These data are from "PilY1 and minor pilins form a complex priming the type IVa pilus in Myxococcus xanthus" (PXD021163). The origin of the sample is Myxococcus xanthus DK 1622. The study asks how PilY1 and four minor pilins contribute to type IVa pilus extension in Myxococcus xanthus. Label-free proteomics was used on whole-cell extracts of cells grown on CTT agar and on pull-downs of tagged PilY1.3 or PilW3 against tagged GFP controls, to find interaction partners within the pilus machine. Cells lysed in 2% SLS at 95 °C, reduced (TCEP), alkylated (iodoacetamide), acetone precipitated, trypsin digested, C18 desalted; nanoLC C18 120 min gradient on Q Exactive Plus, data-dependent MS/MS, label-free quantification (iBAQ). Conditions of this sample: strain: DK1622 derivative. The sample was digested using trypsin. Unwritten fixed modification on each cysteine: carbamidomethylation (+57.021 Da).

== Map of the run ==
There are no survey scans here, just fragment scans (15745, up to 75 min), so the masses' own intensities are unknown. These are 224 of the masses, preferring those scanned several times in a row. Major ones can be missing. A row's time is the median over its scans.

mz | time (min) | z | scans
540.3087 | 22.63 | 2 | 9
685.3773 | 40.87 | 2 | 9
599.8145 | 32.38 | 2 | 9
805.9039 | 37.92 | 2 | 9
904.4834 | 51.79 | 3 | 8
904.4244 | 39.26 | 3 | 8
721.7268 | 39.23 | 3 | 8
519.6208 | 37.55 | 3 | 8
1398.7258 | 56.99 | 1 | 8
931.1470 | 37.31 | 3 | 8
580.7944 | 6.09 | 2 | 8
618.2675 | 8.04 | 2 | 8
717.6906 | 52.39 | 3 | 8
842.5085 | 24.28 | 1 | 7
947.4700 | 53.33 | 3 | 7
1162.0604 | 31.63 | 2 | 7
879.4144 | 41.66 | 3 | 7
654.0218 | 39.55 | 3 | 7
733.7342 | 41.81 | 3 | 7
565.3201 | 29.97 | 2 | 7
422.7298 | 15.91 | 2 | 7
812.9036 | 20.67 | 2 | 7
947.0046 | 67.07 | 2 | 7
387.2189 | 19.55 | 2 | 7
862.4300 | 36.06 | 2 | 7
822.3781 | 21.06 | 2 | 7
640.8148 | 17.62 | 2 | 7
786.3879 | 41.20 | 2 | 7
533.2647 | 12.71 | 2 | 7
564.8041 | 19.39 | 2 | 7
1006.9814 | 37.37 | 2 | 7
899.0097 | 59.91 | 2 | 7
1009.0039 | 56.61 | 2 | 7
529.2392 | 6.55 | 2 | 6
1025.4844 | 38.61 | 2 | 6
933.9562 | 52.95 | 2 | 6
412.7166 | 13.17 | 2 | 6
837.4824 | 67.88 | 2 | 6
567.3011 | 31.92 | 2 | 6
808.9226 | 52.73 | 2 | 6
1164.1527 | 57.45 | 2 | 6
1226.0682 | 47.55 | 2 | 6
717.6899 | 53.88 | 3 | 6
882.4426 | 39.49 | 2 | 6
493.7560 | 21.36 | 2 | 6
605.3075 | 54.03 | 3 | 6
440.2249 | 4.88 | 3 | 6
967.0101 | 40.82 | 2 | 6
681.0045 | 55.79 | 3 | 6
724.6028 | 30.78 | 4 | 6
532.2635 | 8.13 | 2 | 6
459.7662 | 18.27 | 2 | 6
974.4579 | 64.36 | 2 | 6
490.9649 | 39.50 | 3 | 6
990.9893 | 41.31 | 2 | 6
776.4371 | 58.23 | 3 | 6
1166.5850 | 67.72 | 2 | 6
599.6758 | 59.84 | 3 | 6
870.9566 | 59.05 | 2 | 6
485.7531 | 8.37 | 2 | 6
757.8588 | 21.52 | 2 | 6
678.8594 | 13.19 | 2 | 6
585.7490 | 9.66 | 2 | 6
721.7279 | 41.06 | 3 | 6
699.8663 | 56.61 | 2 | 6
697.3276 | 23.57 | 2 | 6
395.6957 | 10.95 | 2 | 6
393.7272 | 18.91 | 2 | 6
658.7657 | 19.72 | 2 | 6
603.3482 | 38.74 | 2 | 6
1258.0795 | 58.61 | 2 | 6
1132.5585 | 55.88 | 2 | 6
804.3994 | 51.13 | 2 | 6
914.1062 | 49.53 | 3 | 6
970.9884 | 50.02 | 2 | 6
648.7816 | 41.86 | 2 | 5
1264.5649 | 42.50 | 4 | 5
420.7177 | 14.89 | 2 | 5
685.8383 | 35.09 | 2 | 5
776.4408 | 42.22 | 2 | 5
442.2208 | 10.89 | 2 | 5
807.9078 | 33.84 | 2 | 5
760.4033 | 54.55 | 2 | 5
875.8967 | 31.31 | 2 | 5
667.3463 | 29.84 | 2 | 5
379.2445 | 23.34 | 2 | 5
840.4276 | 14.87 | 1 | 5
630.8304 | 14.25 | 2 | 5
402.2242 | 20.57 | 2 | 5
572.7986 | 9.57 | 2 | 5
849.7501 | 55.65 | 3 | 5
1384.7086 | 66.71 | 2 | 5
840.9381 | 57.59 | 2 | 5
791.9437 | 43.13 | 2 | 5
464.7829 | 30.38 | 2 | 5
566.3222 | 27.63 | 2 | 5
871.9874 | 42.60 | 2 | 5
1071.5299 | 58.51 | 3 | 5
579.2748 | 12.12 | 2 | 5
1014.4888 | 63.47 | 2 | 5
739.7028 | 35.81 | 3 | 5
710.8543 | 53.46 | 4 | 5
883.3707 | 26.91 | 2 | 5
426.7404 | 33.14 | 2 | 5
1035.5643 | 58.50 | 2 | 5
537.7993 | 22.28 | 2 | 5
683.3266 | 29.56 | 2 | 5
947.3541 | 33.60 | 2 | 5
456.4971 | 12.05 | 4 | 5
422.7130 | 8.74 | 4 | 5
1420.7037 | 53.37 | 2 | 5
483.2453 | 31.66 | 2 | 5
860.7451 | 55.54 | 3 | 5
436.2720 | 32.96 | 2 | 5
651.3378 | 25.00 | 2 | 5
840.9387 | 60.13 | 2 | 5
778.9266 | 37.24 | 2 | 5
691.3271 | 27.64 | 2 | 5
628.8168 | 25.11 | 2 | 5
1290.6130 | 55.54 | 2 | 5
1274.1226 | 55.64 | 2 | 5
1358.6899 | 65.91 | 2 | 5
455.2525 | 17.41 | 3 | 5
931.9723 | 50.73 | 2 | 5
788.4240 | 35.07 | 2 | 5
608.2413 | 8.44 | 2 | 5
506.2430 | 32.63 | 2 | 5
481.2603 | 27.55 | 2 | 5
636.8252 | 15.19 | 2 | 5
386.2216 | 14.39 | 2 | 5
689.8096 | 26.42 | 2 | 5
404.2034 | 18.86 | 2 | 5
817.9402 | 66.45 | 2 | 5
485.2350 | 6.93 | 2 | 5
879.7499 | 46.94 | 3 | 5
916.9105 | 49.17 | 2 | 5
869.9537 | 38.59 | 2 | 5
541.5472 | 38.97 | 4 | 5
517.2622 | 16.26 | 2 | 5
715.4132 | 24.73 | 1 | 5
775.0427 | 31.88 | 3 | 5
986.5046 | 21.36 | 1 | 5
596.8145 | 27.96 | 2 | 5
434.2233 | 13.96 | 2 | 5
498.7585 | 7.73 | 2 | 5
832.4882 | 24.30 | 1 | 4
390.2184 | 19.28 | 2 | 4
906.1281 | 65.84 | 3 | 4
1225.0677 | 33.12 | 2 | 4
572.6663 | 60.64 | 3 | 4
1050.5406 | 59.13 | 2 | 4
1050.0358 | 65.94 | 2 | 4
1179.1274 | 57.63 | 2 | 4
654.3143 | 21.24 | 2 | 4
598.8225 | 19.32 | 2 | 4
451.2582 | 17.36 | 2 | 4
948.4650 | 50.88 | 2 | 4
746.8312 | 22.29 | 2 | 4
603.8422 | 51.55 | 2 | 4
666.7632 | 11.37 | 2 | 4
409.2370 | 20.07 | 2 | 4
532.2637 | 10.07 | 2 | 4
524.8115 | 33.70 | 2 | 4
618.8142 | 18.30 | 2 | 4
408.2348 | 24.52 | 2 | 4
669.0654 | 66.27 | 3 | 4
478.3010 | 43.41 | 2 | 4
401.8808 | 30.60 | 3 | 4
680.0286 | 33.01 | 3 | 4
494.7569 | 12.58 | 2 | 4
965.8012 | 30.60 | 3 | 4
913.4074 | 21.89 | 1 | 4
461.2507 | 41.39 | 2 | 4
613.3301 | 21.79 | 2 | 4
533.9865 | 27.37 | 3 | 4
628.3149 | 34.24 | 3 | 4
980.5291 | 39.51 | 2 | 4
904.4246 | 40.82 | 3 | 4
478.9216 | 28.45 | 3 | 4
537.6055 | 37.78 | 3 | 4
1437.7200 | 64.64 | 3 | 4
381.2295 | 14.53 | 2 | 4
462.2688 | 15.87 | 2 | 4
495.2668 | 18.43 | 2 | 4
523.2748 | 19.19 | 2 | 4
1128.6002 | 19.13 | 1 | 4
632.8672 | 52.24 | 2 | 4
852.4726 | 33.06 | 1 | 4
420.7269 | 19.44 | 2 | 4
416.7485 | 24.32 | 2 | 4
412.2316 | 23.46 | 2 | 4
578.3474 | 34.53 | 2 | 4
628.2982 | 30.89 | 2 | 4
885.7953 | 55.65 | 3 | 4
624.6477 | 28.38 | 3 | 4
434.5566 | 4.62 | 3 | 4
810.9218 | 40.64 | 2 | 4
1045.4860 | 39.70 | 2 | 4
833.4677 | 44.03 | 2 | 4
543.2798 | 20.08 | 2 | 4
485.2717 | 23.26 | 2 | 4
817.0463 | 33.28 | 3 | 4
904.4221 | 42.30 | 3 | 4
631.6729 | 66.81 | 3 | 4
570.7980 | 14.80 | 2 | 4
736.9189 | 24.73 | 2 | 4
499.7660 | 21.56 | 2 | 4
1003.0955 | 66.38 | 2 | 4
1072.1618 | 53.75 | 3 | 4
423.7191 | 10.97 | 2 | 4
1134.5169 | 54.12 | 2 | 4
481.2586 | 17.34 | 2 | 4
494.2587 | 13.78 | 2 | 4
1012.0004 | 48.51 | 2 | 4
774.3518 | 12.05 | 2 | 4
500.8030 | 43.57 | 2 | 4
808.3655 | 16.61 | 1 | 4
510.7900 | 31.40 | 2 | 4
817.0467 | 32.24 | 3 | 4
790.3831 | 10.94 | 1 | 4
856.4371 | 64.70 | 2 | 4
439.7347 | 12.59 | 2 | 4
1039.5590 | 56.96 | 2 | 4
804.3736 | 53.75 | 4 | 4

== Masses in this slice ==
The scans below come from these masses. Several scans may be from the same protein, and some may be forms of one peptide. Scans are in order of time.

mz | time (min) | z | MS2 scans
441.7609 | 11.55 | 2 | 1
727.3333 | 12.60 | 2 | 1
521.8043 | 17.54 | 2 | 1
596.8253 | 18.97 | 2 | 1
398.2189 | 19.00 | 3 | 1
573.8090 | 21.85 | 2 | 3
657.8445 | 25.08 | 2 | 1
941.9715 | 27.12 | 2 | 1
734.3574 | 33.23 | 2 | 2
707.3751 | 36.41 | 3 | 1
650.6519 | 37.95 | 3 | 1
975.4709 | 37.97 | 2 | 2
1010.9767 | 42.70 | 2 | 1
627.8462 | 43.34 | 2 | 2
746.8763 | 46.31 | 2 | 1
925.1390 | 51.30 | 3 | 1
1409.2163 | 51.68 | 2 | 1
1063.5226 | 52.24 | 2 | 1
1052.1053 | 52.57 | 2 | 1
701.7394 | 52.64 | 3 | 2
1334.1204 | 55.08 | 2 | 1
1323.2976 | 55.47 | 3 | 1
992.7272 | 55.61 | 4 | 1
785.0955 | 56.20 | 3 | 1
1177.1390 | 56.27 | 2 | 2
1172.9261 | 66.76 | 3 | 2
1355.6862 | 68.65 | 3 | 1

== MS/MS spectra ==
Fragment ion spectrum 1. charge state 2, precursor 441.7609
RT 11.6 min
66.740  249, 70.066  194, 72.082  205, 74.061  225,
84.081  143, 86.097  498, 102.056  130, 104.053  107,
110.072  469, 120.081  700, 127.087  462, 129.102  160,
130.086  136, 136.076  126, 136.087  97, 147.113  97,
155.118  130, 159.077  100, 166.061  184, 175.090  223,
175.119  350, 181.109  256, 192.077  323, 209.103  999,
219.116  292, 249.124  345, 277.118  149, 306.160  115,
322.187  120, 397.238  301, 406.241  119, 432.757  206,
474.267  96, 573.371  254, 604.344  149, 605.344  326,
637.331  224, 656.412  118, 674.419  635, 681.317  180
Sequence: AHTATLLR, firm, 99%
Source protein: Kelch motif/HYR domain protein (MXAN_6245, Q1CYZ9)
Matched peaks: 74.061 T immonium; 86.097 L/I immonium; 110.072 H immonium; 175.119 y1; 181.109 a2; 209.103 b2; 397.238 y7-18^2; 406.241 y7^2; 432.757 p-18^2; 573.371 y5; 656.412 y6-18; 674.419 y6

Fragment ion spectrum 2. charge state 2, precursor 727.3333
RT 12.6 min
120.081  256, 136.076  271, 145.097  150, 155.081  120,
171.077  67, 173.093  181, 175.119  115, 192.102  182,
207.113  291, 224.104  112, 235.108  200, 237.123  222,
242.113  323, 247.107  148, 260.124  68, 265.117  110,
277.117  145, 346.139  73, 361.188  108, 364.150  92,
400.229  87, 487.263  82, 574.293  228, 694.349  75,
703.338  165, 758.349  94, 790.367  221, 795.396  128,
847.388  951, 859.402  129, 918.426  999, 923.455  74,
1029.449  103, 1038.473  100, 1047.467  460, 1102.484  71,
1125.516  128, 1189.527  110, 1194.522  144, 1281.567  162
Sequence: ATSFEAGSESSGPAR, firm, 99%
Source protein: NADH-quinone oxidoreductase subunit A (nuoA, Q1D8S2)
Matched peaks: 120.081 F immonium; 145.097 a2; 155.081 b2-18; 173.093 b2; 175.119 y1; 207.113 internal SF-28; 235.108 internal SF; 242.113 b3-18; 260.124 b3; 277.117 internal FE; 346.139 internal SFE-18; 364.150 internal SFE; 400.229 y4; 487.263 y5; 574.293 y6; 703.338 y7; 790.367 y8; 847.388 y9; 918.426 y10; 1029.449 y11-18; 1047.467 y11; 1281.567 y13

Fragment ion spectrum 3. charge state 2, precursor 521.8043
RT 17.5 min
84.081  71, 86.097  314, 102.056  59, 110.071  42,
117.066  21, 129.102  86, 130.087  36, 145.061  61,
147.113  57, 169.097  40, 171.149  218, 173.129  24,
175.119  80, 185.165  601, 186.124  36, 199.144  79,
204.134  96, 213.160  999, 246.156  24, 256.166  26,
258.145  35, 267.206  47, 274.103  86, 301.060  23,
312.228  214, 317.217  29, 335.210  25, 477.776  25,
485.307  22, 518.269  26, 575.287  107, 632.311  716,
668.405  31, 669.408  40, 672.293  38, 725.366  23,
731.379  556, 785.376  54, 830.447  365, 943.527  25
Sequence: VLVVGGSNAAR, firm, 99%
Source protein: Kelch motif/HYR domain protein (MXAN_6245, Q1CYZ9)
Matched peaks: 86.097 L/I immonium; 117.066 internal GS-28; 145.061 internal GS; 171.149 internal VV-28; 175.119 y1; 185.165 a2; 199.144 internal VV; 213.160 b2; 246.156 y2; 256.166 internal VVG; 312.228 b3; 518.269 y5; 575.287 y6; 632.311 y7; 731.379 y8; 830.447 y9; 943.527 y10

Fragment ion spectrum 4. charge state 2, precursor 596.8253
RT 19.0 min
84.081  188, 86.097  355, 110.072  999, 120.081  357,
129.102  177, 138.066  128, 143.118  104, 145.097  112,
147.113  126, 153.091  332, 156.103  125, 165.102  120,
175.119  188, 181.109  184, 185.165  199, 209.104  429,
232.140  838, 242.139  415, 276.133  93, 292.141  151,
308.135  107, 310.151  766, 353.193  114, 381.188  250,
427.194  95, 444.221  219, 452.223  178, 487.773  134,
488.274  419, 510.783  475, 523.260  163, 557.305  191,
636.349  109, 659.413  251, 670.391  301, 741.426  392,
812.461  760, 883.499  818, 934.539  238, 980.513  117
Sequence: TAHAAALLPDGR, firm, 99%
Source protein: Kelch motif/HYR domain protein (MXAN_6245, Q1CYZ9)
Matched peaks: 86.097 L/I immonium; 110.072 H immonium; 145.097 a2; 175.119 y1; 181.109 internal AH-28; 209.104 internal AH; 232.140 y2; 292.141 b3-18; 310.151 b3; 353.193 a4; 381.188 b4; 427.194 y4-17; 444.221 y4; 452.223 b5; 510.783 y10^2; 523.260 b6; 557.305 y5; 636.349 b7; 670.391 y6; 741.426 y7; 812.461 y8; 883.499 y9

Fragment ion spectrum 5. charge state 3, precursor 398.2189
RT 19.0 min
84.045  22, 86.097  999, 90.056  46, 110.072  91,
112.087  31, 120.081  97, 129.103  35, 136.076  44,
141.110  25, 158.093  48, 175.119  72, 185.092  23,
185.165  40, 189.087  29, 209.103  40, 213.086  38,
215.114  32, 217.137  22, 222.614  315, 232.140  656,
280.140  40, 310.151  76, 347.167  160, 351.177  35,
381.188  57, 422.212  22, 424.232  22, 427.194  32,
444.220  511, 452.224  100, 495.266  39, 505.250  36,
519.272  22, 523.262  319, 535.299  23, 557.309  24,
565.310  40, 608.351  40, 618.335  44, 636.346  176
The same neutral mass as scan 4, in a different charge state and at about the same time. Shared peaks include that scan's b4, b5, b6, b7, y1, y2, y4 and y5.
Sequence: TAHAAALLPDGR, firm, 99%
Source protein: Kelch motif/HYR domain protein (MXAN_6245, Q1CYZ9)
Matched peaks: 86.097 L/I immonium; 110.072 H immonium; 112.087 R-17 immonium; 158.093 y1-17; 175.119 y1; 185.092 internal PD-28; 209.103 internal AH; 213.086 internal PD; 215.114 y2-17; 222.614 y4^2; 232.140 y2; 280.140 internal AHA; 310.151 b3; 347.167 y3; 351.177 internal AHAA; 381.188 b4; 424.232 a5; 427.194 y4-17; 444.220 y4; 452.224 b5; 495.266 a6; 505.250 b6-18; 523.262 b6; 557.309 y5; 608.351 a7; 618.335 b7-18; 636.346 b7

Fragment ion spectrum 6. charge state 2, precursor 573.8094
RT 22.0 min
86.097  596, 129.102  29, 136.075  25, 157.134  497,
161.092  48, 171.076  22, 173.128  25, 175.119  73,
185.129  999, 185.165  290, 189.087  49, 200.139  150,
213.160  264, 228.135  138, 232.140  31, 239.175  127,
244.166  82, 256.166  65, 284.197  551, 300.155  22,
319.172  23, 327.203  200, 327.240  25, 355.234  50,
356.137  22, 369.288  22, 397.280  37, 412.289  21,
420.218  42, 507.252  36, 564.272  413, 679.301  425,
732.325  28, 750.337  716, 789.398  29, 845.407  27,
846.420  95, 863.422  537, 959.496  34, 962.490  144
Sequence: ALVLADGSTSGR, firm, 99%
Source protein: Kelch motif/HYR domain protein (MXAN_6245, Q1CYZ9)
Matched peaks: 86.097 L/I immonium; 157.134 a2; 161.092 internal ST-28; 171.076 internal ST-18; 175.119 y1; 185.129 b2; 185.165 internal LV-28; 189.087 internal ST; 213.160 internal LV; 232.140 y2; 284.197 b3; 300.155 internal LAD; 319.172 y3; 369.288 a4; 397.280 b4; 420.218 y4; 507.252 y5; 564.272 y6; 679.301 y7; 732.325 y8-18; 750.337 y8; 845.407 y9-18; 863.422 y9; 962.490 y10

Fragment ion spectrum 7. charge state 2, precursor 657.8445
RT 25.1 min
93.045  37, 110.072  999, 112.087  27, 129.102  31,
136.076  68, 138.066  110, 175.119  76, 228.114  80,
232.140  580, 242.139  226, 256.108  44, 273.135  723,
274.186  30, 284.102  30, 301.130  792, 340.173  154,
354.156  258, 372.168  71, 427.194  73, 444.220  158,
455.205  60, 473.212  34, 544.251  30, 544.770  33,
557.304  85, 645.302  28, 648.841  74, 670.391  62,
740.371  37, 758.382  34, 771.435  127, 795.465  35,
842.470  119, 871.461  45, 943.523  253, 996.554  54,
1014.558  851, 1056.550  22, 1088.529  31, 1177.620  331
Sequence: HYATATLLPDGR, firm, 99%
Source protein: Kelch motif/HYR domain protein (MXAN_6245, Q1CYZ9)
Matched peaks: 110.072 H immonium; 112.087 R-17 immonium; 136.076 Y immonium; 175.119 y1; 232.140 y2; 273.135 a2; 301.130 b2; 354.156 b3-18; 372.168 b3; 427.194 y4-17; 444.220 y4; 455.205 b4-18; 473.212 b4; 544.251 b5; 557.304 y5; 645.302 b6; 648.841 p-18^2; 670.391 y6; 740.371 b7-18; 758.382 b7; 771.435 y7; 842.470 y8; 871.461 b8; 943.523 y9; 996.554 y10-18; 1014.558 y10; 1177.620 y11

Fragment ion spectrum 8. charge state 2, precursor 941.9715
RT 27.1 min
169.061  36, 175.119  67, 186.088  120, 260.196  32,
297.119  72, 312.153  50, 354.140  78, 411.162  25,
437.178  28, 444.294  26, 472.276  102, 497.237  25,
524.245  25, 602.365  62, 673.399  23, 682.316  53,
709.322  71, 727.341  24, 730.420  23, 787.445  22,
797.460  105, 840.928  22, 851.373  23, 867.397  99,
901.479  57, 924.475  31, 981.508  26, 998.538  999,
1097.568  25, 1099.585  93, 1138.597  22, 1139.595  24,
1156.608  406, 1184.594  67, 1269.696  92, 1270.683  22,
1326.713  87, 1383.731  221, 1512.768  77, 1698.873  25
Sequence: GQGGAEGGLGTPGGGGAGTGVLR, firm, 99%
Source protein: Lipoprotein (MXAN_0756, Q1DEA0)
Matched peaks: 169.061 b2-17; 175.119 y1; 186.088 b2; 354.140 b5-17; 444.294 y4; 602.365 y6; 673.399 y7; 709.322 b9-18; 727.341 b9; 730.420 y8; 787.445 y9; 840.928 y21-17^2; 867.397 b11-18; 901.479 y11; 981.508 y12-17; 998.538 y12; 1099.585 y13; 1138.597 y14-18; 1139.595 y14-18 M+1; 1156.608 y14; 1269.696 y15; 1326.713 y16; 1383.731 y17; 1512.768 y18

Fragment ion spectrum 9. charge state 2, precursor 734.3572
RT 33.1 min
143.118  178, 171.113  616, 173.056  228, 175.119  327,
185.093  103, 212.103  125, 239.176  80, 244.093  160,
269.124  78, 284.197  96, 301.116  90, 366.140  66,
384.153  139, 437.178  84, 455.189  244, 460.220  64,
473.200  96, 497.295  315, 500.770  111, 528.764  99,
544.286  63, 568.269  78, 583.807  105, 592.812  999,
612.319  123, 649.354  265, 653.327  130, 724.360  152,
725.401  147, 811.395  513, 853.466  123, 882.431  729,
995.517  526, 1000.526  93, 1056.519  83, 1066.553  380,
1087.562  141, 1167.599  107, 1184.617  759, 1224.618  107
Sequence: DGAGTALASASLYDR, firm, 99%
Source protein: Kelch motif/HYR domain protein (MXAN_6245, Q1CYZ9)
Matched peaks: 173.056 b2; 175.119 y1; 244.093 b3; 301.116 b4; 384.153 b5-18; 455.189 b6-18; 473.200 b6; 568.269 b7-18; 653.327 y5; 724.360 y6; 811.395 y7; 882.431 y8; 995.517 y9; 1066.553 y10; 1167.599 y11; 1224.618 y12
Likely co-fragmented peptide: VALPSFQLDGHRK, charge 2, m/z 734.41; its peaks: 171.113 b2; 284.197 b3; 497.295 y4; 612.319 y5; 725.401 y6; 853.466 y7; 1000.526 y8; 1087.562 y9; 1184.617 y10

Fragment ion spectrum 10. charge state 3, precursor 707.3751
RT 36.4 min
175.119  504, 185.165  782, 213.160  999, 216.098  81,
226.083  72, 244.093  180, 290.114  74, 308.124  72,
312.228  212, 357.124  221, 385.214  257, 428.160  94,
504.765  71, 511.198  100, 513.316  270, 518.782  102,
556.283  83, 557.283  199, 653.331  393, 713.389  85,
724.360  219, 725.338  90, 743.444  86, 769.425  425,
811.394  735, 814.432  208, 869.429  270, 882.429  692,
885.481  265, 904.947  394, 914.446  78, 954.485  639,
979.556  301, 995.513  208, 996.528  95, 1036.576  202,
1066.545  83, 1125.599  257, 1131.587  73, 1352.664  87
Compared with scan 9, this peptide measures about 652.40 Da heavier. Recurring here: scan 9's y1, y5, y6, y7, y8, y9 and y10. Shifted by that mass: that scan's b6 to 1125.599 (b13 here).
Sequence: VLVAGGRDGAGTALASASLYDR, firm, 99%
Source protein: Kelch motif/HYR domain protein (MXAN_6245, Q1CYZ9)
Matched peaks: 175.119 y1; 185.165 a2; 213.160 b2; 244.093 internal DGA; 312.228 b3; 518.782 b12-18^2; 653.331 y5; 724.360 y6; 811.394 y7; 869.429 y18^2; 882.429 y8; 904.947 y19^2; 954.485 y20^2; 995.513 y9; 1066.545 y10; 1125.599 b13

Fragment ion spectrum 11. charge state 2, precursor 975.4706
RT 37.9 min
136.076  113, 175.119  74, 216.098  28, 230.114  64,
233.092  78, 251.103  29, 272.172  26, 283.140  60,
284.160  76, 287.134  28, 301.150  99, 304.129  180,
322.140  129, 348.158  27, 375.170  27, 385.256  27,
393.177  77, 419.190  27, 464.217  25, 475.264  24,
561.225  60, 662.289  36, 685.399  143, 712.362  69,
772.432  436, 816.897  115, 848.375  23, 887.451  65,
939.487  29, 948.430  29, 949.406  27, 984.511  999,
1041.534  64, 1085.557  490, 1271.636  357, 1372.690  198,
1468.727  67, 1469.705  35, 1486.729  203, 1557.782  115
Sequence: YSAAANTWTPDSPLTQAR, firm, 99%
Source protein: Kelch motif/HYR domain protein (MXAN_6245, Q1CYZ9)
Matched peaks: 136.076 Y immonium; 175.119 y1; 216.098 internal NT; 230.114 internal TQ; 233.092 b2-18; 251.103 b2; 283.140 internal TQA-18; 287.134 internal ANT; 301.150 internal TQA; 304.129 b3-18; 322.140 b3; 375.170 b4-18; 393.177 b4; 464.217 b5; 475.264 y4; 561.225 b6-17; 685.399 y6; 772.432 y7; 887.451 y8; 948.430 b9-18; 949.406 b9-17; 984.511 y9; 1085.557 y10; 1271.636 y11; 1372.690 y12; 1468.727 y13-18; 1469.705 y13-17; 1486.729 y13; 1557.782 y14

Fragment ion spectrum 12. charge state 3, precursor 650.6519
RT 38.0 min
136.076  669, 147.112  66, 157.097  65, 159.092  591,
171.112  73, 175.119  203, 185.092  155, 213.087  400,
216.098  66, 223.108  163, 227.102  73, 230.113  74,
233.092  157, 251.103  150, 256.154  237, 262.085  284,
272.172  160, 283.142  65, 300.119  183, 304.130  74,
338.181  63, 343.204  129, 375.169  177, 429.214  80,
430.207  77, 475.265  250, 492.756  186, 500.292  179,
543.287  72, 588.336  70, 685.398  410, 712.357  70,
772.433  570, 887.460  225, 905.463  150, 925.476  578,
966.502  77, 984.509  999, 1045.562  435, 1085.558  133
Same neutral mass as scan 11, in a different charge state and at about the same time. Shared peaks include that scan's b2, y1, y4, y6, y7, y8, y9 and y10.
Sequence: YSAAANTWTPDSPLTQAR, firm, 99%
Source protein: Kelch motif/HYR domain protein (MXAN_6245, Q1CYZ9)
Matched peaks: 136.076 Y immonium; 157.097 internal SP-28; 159.092 W immonium; 175.119 y1; 185.092 internal SP; 213.087 internal PD; 216.098 internal NT; 223.108 a2; 230.113 internal TQ; 233.092 b2-18; 251.103 b2; 300.119 internal PDS; 304.130 b3-18; 343.204 y6^2; 375.169 b4-18; 475.265 y4; 492.756 y9^2; 543.287 y10^2; 685.398 y6; 772.433 y7; 887.460 y8; 966.502 y9-18; 984.509 y9; 1085.558 y10

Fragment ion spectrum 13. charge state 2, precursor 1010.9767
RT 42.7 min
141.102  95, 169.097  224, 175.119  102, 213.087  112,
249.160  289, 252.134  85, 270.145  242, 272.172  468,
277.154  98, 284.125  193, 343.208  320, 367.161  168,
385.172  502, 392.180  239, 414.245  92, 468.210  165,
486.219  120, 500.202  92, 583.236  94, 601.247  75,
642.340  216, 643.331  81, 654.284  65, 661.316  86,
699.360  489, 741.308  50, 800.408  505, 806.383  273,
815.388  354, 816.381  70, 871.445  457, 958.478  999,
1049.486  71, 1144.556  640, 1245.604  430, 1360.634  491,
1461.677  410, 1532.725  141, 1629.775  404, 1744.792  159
Sequence: IYDPATDTWSATGPMAAPR, firm, 99%
Source protein: Kelch motif/HYR domain protein (MXAN_6245, Q1CYZ9)
Matched peaks: 141.102 internal PA-28; 169.097 internal PA; 175.119 y1; 213.087 internal DP; 249.160 a2; 252.134 internal PAT-18; 270.145 internal PAT; 272.172 y2; 277.154 b2; 284.125 internal DPA; 343.208 y3; 385.172 internal DPAT; 392.180 b3; 414.245 y4; 486.219 internal PATDT; 642.340 y6; 661.316 b6; 699.360 y7; 800.408 y8; 806.383 y16-18^2; 815.388 y16^2; 871.445 y9; 958.478 y10; 1144.556 y11; 1245.604 y12; 1360.634 y13; 1461.677 y14; 1532.725 y15; 1629.775 y16; 1744.792 y17

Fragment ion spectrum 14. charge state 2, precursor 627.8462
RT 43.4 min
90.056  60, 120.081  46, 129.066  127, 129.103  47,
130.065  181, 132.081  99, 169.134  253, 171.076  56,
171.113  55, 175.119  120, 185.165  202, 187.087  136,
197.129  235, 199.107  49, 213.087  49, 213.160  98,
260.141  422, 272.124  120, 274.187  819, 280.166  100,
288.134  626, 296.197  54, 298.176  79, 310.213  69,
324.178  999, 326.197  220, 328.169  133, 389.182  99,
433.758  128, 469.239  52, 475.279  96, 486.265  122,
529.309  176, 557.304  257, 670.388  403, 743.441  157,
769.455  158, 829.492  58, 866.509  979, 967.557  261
Sequence: TWTPVIAPDVR, firm, 99%
Source protein: Kelch motif/HYR domain protein (MXAN_6245, Q1CYZ9)
Matched peaks: 169.134 internal PV-28; 171.113 internal TP-28; 175.119 y1; 185.165 internal VI-28; 197.129 internal PV; 199.107 internal TP; 213.087 internal PD; 213.160 internal VI; 260.141 a2; 274.187 y2; 280.166 internal TPV-18; 288.134 b2; 298.176 internal TPV; 310.213 internal PVI; 389.182 b3; 433.758 y8^2; 469.239 y4-17; 475.279 y9-18^2; 486.265 y4; 557.304 y5; 670.388 y6; 769.455 y7; 866.509 y8; 967.557 y9

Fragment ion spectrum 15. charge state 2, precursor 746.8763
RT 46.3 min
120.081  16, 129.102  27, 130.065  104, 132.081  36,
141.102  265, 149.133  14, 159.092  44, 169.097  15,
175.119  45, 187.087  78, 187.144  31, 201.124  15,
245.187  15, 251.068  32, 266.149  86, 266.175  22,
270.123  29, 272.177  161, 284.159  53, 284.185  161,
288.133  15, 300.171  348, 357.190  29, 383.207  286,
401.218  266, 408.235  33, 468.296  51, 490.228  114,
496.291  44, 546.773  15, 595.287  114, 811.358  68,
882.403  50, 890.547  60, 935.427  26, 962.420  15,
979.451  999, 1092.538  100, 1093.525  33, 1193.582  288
Sequence: LWTLPATDMSTTR, firm, 99%
Source protein: Kelch motif/HYR domain protein (MXAN_6245, Q1CYZ9)
Matched peaks: 141.102 internal PA-28; 159.092 W immonium; 169.097 internal PA; 175.119 y1; 270.123 internal WT-18; 272.177 a2; 288.133 internal WT; 300.171 b2; 383.207 b3-18; 401.218 b3; 490.228 y9^2; 496.291 b4-18; 546.773 y10^2; 595.287 y5; 811.358 y7; 882.403 y8; 962.420 y9-17; 979.451 y9; 1092.538 y10; 1193.582 y11

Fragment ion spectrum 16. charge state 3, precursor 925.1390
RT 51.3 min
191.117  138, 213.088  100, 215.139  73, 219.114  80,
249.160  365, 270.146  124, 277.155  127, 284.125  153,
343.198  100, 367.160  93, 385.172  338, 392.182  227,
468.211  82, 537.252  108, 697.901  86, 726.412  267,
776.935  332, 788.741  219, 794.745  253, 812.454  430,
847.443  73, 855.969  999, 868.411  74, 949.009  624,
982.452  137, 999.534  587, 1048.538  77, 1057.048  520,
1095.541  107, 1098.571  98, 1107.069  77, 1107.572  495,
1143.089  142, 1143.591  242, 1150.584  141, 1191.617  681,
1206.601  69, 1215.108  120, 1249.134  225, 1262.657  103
Compared with scan 13, this peptide measures about 752.46 Da heavier. Recurring here: that scan's b2 and b3. Shifted by that mass, divided by the ion's charge: scan 13's y16^2 to 1191.617 (y23^2 here).
Sequence: IYDPATDTWSATGPMAAPRPLATLTR, good, 90%
Source protein: Kelch motif/HYR domain protein (MXAN_6245, Q1CYZ9)
Matched peaks: 213.088 internal DP; 215.139 internal TL; 249.160 a2; 270.146 internal PAT; 277.155 b2; 284.125 internal DPA; 385.172 internal DPAT; 392.182 b3; 697.901 y13^2; 726.412 y14^2; 776.935 y15^2; 794.745 y23^3; 812.454 y16^2; 855.969 y17^2; 949.009 y18^2; 999.534 y19^2; 1048.538 y20-17^2; 1057.048 y20^2; 1098.571 y21-18^2; 1107.572 y21^2; 1143.089 y22^2; 1143.591 y22^2 M+1; 1191.617 y23^2; 1249.134 y24^2
Likely co-fragmented peptide: AFQESTFVRPVPASYINTMVSESSK, charge 3, m/z 925.79; its peaks: 219.114 b2; 537.252 y5; 868.411 y8; 982.452 y9; 1095.541 y10; 1262.657 b11

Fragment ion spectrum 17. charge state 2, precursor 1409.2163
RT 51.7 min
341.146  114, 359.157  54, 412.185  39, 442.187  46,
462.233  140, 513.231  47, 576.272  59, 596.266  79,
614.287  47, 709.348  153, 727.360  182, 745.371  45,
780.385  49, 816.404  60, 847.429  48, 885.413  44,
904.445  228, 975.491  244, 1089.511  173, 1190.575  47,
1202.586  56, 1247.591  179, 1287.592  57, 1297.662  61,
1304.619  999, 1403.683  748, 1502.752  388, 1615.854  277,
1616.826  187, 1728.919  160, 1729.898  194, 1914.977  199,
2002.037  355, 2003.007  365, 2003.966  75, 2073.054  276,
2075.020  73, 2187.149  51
Sequence: ADATATTLASGELLVVGGTNAGGTLNSAER, firm, 99%
Source protein: Kelch motif/HYR domain protein (MXAN_6245, Q1CYZ9)
Matched peaks: 341.146 b4-18; 359.157 b4; 412.185 b5-18; 462.233 y4; 513.231 b6-18; 576.272 y5; 614.287 b7-18; 727.360 b8-18; 745.371 b8; 816.404 b9; 847.429 y8; 904.445 y9; 975.491 y10; 1089.511 b12; 1190.575 y12; 1202.586 b13; 1247.591 y13; 1287.592 y14-17; 1297.662 b14-18; 1304.619 y14; 1403.683 y15; 1502.752 y16; 1615.854 y17; 1728.919 b19; 1914.977 y20; 2002.037 y21; 2073.054 y22

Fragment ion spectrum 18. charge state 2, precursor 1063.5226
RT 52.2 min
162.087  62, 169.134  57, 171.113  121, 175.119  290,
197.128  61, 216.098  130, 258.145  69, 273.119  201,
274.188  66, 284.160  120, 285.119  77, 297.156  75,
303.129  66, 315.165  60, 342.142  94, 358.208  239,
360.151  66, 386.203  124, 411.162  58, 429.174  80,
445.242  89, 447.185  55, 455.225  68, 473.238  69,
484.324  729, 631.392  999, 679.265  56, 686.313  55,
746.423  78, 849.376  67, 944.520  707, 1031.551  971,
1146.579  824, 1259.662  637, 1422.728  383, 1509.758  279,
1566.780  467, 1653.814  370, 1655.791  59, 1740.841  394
Sequence: GISGASSGSYLDSPTDFPLVR, firm, 99%
Source protein: Kelch motif/HYR domain protein (MXAN_6245, Q1CYZ9)
Matched peaks: 171.113 b2; 175.119 y1; 216.098 internal SGA; 258.145 b3; 274.188 y2; 297.156 b4-18; 303.129 internal SGAS; 315.165 b4; 358.208 a5; 386.203 b5; 445.242 a6; 455.225 b6-18; 473.238 b6; 484.324 y4; 631.392 y5; 686.313 b9-18; 746.423 y6; 849.376 b10-18; 944.520 y8; 1031.551 y9; 1146.579 y10; 1259.662 y11; 1422.728 y12; 1509.758 y13; 1566.780 y14; 1653.814 y15; 1740.841 y16

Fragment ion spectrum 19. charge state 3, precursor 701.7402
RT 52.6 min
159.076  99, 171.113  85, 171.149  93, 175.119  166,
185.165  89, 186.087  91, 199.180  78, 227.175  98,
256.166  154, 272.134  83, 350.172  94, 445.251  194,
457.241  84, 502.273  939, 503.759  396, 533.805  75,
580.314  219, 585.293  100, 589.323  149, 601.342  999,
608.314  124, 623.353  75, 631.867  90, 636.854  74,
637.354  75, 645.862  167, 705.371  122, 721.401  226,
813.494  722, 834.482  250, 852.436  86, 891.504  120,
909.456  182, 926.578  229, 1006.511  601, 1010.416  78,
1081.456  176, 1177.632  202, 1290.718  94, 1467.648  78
Sequence: AQHTGLLLGTGQLLVVGGVNR, firm, 99%
Source protein: Kelch motif/HYR domain protein (MXAN_6245, Q1CYZ9)
Matched peaks: 159.076 internal TG; 171.113 internal GL; 175.119 y1; 186.087 internal GQ; 199.180 internal LL-28; 227.175 internal LL; 272.134 y2-17; 445.251 y4; 502.273 y5; 580.314 b12-18^2; 589.323 b12^2; 601.342 y6; 608.314 b6; 636.854 b13-18^2; 637.354 b13-17^2; 645.862 b13^2; 721.401 b7; 813.494 y8; 834.482 b8; 891.504 b9; 926.578 y9; 1177.632 b12; 1290.718 b13
Likely co-fragmented peptide: GVVVAVLDTGIAYEDHGDFK, charge 3, m/z 702.36; its peaks: 256.166 b3; 1010.416 y8; 1081.456 y9; 1467.648 y13

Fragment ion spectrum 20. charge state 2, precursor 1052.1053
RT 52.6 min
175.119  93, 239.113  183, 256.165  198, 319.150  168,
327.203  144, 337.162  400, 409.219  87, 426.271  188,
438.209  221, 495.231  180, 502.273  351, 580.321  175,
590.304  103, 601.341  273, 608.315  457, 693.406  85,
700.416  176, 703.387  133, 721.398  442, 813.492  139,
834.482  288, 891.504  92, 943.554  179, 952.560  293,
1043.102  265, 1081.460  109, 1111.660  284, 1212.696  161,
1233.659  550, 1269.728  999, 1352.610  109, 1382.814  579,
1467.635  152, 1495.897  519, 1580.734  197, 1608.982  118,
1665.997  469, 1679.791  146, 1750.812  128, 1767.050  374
Same neutral mass as scan 19, at another charge and at about the same time. Recurring here: scan 19's b6, b7, b8, b9, y1, y5, y6 and y8.
Sequence: AQHTGLLLGTGQLLVVGGVNR, firm, 99%
Source protein: Kelch motif/HYR domain protein (MXAN_6245, Q1CYZ9)
Matched peaks: 175.119 y1; 239.113 internal HT; 319.150 b3-18; 337.162 b3; 409.219 internal HTGL; 438.209 b4; 495.231 b5; 502.273 y5; 580.321 a6; 590.304 b6-18; 601.341 y6; 608.315 b6; 693.406 a7; 700.416 y7; 703.387 b7-18; 721.398 b7; 813.492 y8; 834.482 b8; 891.504 b9; 943.554 y19-18^2; 952.560 y19^2; 1043.102 p-18^2; 1111.660 y11; 1212.696 y12; 1269.728 y13; 1382.814 y14; 1495.897 y15; 1608.982 y16; 1665.997 y17; 1767.050 y18
Likely co-fragmented peptide: GVVVAVLDTGIAYEDHGDFK, charge 2, m/z 1053.03; its peaks: 256.165 b3; 426.271 b5; 1081.460 y9; 1352.610 y12; 1467.635 y13; 1679.791 y15

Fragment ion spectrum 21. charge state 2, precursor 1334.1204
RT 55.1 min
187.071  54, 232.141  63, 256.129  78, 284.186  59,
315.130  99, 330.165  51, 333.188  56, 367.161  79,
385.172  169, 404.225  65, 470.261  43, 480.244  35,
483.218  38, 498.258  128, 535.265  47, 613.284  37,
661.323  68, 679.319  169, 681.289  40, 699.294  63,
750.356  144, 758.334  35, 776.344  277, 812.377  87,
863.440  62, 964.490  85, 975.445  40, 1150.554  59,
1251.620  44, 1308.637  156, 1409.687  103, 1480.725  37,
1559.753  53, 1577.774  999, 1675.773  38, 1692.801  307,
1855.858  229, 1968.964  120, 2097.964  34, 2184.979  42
Sequence: DAQPASELYDPATGTWTLAGSMATGR, firm, 99%
Source protein: Kelch motif/HYR domain protein (MXAN_6245, Q1CYZ9)
Matched peaks: 187.071 b2; 232.141 y2; 256.129 internal PAS; 315.130 b3; 330.165 internal SEL; 333.188 y3; 385.172 internal PASE; 404.225 y4; 483.218 b5; 498.258 internal PASEL; 535.265 y5; 661.323 internal PASELY; 679.319 y7; 681.289 b7-18; 699.294 b7; 750.356 y8; 812.377 b8; 863.440 y9; 964.490 y10; 975.445 b9; 1251.620 y12; 1308.637 y13; 1409.687 y14; 1480.725 y15; 1559.753 y16-18; 1577.774 y16; 1675.773 y17-17; 1692.801 y17; 1855.858 y18; 1968.964 y19

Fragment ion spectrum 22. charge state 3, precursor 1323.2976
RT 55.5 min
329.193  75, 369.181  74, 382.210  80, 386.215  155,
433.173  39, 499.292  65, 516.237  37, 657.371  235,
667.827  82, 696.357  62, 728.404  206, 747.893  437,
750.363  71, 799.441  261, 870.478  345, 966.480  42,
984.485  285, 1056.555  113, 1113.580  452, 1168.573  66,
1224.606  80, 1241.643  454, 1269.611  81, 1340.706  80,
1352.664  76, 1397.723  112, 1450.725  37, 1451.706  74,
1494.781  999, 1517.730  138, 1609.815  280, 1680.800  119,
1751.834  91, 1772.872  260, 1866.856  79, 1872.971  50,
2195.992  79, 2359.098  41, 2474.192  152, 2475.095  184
Sequence: VLTAGGFHSNPSTTFYADTEVYDPGVQGWAAAGTLGGPR, firm, 99%
Source protein: Kelch motif/HYR domain protein (MXAN_6245, Q1CYZ9)
Matched peaks: 329.193 y3; 382.210 internal PGVQ; 386.215 y4; 433.173 internal YDPG; 499.292 b6; 657.371 y7; 728.404 y8; 747.893 y16^2; 750.363 b15-18^2; 799.441 y9; 870.478 y10; 966.480 b10-18; 984.485 b10; 1056.555 y11; 1113.580 y12; 1168.573 b12; 1224.606 y13-17; 1241.643 y13; 1269.611 b13; 1340.706 y14; 1352.664 b14-18; 1397.723 y15; 1494.781 y16; 1517.730 b15; 1609.815 y17; 1680.800 b16; 1751.834 b17; 1772.872 y18; 1866.856 b18; 2359.098 b22

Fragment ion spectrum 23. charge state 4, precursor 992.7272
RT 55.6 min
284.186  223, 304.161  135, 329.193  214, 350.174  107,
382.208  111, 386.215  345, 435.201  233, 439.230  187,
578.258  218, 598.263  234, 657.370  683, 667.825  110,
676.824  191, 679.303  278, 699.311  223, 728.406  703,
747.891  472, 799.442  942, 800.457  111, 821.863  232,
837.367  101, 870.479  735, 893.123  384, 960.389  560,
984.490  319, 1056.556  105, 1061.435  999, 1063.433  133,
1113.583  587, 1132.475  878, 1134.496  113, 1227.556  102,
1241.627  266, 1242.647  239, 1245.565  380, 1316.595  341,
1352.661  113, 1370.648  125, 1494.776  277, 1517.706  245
The same neutral mass as scan 22, at another charge and at about the same time. Recurring here: scan 22's y8, y9, y10, y11, y12, y13, y16 and y16^2.
Sequence: VLTAGGFHSNPSTTFYADTEVYDPGVQGWAAAGTLGGPR, good, 90%
Source protein: Kelch motif/HYR domain protein (MXAN_6245, Q1CYZ9)
Matched peaks: 329.193 y3; 382.208 internal PGVQ; 386.215 y4; 439.230 internal PGVQG; 657.370 y7; 676.824 b14-18^2; 728.406 y8; 747.891 y16^2; 799.442 y9; 870.479 y10; 984.490 b10; 1056.556 y11; 1113.583 y12; 1241.627 y13; 1352.661 b14-18; 1494.776 y16

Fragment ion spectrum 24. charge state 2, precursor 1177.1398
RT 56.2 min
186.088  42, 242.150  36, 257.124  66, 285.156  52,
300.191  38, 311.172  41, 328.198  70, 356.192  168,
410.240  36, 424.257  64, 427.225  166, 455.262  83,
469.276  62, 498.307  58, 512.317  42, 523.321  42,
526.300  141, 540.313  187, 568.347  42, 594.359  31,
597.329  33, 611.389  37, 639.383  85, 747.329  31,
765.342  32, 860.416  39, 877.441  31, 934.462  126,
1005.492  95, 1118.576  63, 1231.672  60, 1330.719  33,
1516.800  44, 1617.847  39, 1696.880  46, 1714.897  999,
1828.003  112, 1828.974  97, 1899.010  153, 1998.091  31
Sequence: GGAVAVALPTGEVLLAGGTAATTAER, firm, 99%
Source protein: Kelch motif/HYR domain protein (MXAN_6245, Q1CYZ9)
Matched peaks: 186.088 b3; 242.150 internal AVA; 285.156 b4; 328.198 a5; 356.192 b5; 455.262 b6; 498.307 a7; 526.300 b7; 597.329 internal PTGEVL; 611.389 a8; 639.383 b8; 860.416 y9-17; 877.441 y9; 934.462 y10; 1005.492 y11; 1118.576 y12; 1231.672 y13; 1330.719 y14; 1516.800 y16; 1617.847 y17; 1696.880 y18-18; 1714.897 y18; 1828.003 y19; 1899.010 y20; 1998.091 y21

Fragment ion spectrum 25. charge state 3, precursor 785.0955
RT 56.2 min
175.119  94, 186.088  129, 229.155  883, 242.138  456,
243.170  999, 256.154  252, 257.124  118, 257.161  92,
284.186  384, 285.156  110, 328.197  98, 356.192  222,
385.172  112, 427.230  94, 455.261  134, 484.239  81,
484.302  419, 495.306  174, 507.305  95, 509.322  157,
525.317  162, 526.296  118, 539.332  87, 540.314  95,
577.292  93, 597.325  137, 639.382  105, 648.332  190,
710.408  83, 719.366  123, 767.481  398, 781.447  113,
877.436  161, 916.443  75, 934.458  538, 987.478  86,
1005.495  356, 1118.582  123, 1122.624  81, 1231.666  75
The same neutral mass as scan 24, at another charge and at about the same time. The peaks in common include scan 24's b6, b7, b8, y9, y10, y11, y12 and y13.
Sequence: GGAVAVALPTGEVLLAGGTAATTAER, firm, 99%
Source protein: Kelch motif/HYR domain protein (MXAN_6245, Q1CYZ9)
Matched peaks: 175.119 y1; 186.088 b3; 257.161 a4; 285.156 b4; 328.197 a5; 356.192 b5; 385.172 internal PTGE; 455.261 b6; 484.239 internal PTGEV; 526.296 b7; 577.292 y5; 597.325 internal PTGEVL; 639.382 b8; 648.332 y6; 719.366 y7; 877.436 y9; 916.443 y10-18; 934.458 y10; 987.478 y11-18; 1005.495 y11; 1118.582 y12; 1122.624 b13; 1231.666 y13

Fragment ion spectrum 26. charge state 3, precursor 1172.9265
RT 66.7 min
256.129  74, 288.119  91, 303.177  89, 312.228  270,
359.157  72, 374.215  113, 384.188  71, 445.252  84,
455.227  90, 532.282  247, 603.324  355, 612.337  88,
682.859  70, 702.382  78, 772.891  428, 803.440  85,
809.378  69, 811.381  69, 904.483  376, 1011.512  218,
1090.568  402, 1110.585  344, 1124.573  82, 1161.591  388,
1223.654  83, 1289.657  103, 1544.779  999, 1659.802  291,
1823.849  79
Sequence: VLVVGGQDGADVLASAELYDPGTQAWTTVASAAGAR, good, 90%
Source protein: Kelch motif/HYR domain protein (MXAN_6245, Q1CYZ9)
Matched peaks: 256.129 internal PGT; 288.119 internal SAE; 303.177 y3; 312.228 b3; 359.157 internal ASAE; 374.215 y4; 384.188 internal PGTQ; 445.252 y5; 455.227 internal PGTQA; 532.282 y6; 603.324 y7; 702.382 y8; 772.891 y16^2; 803.440 y9; 904.483 y10; 1011.512 b11; 1090.568 y11; 1110.585 b12; 1161.591 y12; 1223.654 b13; 1289.657 y13; 1544.779 y16; 1659.802 y17

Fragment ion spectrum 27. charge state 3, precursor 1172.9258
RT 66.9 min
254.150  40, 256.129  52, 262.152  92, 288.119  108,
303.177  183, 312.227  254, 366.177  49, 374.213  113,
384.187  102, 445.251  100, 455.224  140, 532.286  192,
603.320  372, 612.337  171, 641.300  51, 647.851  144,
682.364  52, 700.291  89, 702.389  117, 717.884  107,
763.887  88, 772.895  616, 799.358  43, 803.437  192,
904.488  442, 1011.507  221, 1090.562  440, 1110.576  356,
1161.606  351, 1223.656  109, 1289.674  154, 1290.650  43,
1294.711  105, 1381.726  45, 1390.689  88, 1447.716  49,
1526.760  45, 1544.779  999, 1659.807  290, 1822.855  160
The same precursor as scan 26 and at about the same time. Shared peaks include scan 26's y9, y10, y11, y12, y13, y16, y16^2 and y17.
Sequence: VLVVGGQDGADVLASAELYDPGTQAWTTVASAAGAR, firm, 99%
Source protein: Kelch motif/HYR domain protein (MXAN_6245, Q1CYZ9)
Matched peaks: 256.129 internal PGT; 288.119 internal SAE; 303.177 y3; 312.227 b3; 374.213 y4; 384.187 internal PGTQ; 445.251 y5; 455.224 internal PGTQA; 532.286 y6; 603.320 y7; 641.300 internal PGTQAW; 702.389 y8; 763.887 y16-18^2; 772.895 y16^2; 803.437 y9; 904.488 y10; 1011.507 b11; 1090.562 y11; 1110.576 b12; 1161.606 y12; 1223.656 b13; 1289.674 y13; 1294.711 b14; 1381.726 b15; 1390.689 y14; 1447.716 y15; 1526.760 y16-18; 1544.779 y16; 1659.807 y17; 1822.855 y18

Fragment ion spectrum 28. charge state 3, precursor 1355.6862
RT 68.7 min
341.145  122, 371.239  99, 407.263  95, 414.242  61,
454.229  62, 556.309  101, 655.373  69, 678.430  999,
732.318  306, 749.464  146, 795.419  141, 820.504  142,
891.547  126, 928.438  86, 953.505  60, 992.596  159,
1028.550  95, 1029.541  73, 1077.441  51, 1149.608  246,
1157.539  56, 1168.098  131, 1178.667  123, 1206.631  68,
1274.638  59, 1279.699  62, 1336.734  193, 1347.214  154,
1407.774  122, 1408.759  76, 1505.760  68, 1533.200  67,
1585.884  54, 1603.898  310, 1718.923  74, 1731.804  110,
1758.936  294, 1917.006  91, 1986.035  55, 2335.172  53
Sequence: SGQVLAVSGFNNVNDEVPGADLYDPVAGTWTAAAPPLVPR, good, 90%
Source protein: Kelch motif/HYR domain protein (MXAN_6245, Q1CYZ9)
Matched peaks: 341.145 internal PGAD; 371.239 y3; 407.263 internal PPLV; 454.229 internal PGADL; 556.309 b6; 655.373 b7; 678.430 y6; 749.464 y7; 820.504 y8; 891.547 y9; 992.596 y10; 1168.098 y23^2; 1178.667 y11; 1279.699 y12; 1336.734 y13; 1407.774 y14; 1585.884 y16-18; 1603.898 y16; 1718.923 y17

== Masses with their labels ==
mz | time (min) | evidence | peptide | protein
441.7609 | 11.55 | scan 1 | AHTATLLR | Kelch motif/HYR domain protein (Q1CYZ9)
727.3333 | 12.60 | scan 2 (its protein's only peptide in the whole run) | ATSFEAGSESSGPAR | nuoA (rests on one peptide)
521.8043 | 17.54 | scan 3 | VLVVGGSNAAR | Kelch motif/HYR domain protein (Q1CYZ9)
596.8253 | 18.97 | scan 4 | TAHAAALLPDGR | Kelch motif/HYR domain protein (Q1CYZ9)
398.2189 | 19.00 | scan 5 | TAHAAALLPDGR | Kelch motif/HYR domain protein (Q1CYZ9)
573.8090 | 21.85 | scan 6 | ALVLADGSTSGR | Kelch motif/HYR domain protein (Q1CYZ9)
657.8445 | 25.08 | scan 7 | HYATATLLPDGR | Kelch motif/HYR domain protein (Q1CYZ9)
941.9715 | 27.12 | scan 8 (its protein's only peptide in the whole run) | GQGGAEGGLGTPGGGGAGTGVLR | Lipoprotein (Q1DEA0) (rests on one peptide)
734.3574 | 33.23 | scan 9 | DGAGTALASASLYDR | Kelch motif/HYR domain protein (Q1CYZ9)
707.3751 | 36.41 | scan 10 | VLVAGGRDGAGTALASASLYDR | Kelch motif/HYR domain protein (Q1CYZ9)
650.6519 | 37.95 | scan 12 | YSAAANTWTPDSPLTQAR | Kelch motif/HYR domain protein (Q1CYZ9)
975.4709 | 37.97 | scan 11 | YSAAANTWTPDSPLTQAR | Kelch motif/HYR domain protein (Q1CYZ9)
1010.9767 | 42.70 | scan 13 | IYDPATDTWSATGPMAAPR | Kelch motif/HYR domain protein (Q1CYZ9)
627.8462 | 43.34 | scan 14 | TWTPVIAPDVR | Kelch motif/HYR domain protein (Q1CYZ9)
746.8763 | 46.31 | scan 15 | LWTLPATDMSTTR | Kelch motif/HYR domain protein (Q1CYZ9)
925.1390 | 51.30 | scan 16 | IYDPATDTWSATGPMAAPRPLATLTR | Kelch motif/HYR domain protein (Q1CYZ9)
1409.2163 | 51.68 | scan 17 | ADATATTLASGELLVVGGTNAGGTLNSAER | Kelch motif/HYR domain protein (Q1CYZ9)
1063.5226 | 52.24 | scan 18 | GISGASSGSYLDSPTDFPLVR | Kelch motif/HYR domain protein (Q1CYZ9)
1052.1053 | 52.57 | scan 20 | AQHTGLLLGTGQLLVVGGVNR | Kelch motif/HYR domain protein (Q1CYZ9)
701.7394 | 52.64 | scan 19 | AQHTGLLLGTGQLLVVGGVNR | Kelch motif/HYR domain protein (Q1CYZ9)
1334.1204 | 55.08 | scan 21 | DAQPASELYDPATGTWTLAGSMATGR | Kelch motif/HYR domain protein (Q1CYZ9)
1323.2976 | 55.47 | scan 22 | VLTAGGFHSNPSTTFYADTEVYDPGVQGWAAAGTLGGPR | Kelch motif/HYR domain protein (Q1CYZ9)
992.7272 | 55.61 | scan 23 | VLTAGGFHSNPSTTFYADTEVYDPGVQGWAAAGTLGGPR | Kelch motif/HYR domain protein (Q1CYZ9)
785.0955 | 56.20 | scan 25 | GGAVAVALPTGEVLLAGGTAATTAER | Kelch motif/HYR domain protein (Q1CYZ9)
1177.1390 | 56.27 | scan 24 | GGAVAVALPTGEVLLAGGTAATTAER | Kelch motif/HYR domain protein (Q1CYZ9)
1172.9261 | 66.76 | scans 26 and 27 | VLVVGGQDGADVLASAELYDPGTQAWTTVASAAGAR | Kelch motif/HYR domain protein (Q1CYZ9)
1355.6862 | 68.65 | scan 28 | SGQVLAVSGFNNVNDEVPGADLYDPVAGTWTAAAPPLVPR | Kelch motif/HYR domain protein (Q1CYZ9)

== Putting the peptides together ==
- Scans 1, 3, 4, 5, 6, 7, 9, 10, 11, 12, 13, 14, 15, 16, 17, 18, 19, 20, 21, 22, 23, 24, 25, 26, 27 and 28: 20 peptides of Kelch motif/HYR domain protein (MXAN_6245, Q1CYZ9). These scans cover residues 291-311, 351-388, 427-486, 536-572, 585-623, 636-657, 673-702, 733-780, 848-865, 903-939, 974-994 and 1003-1015 of its 1339 residues.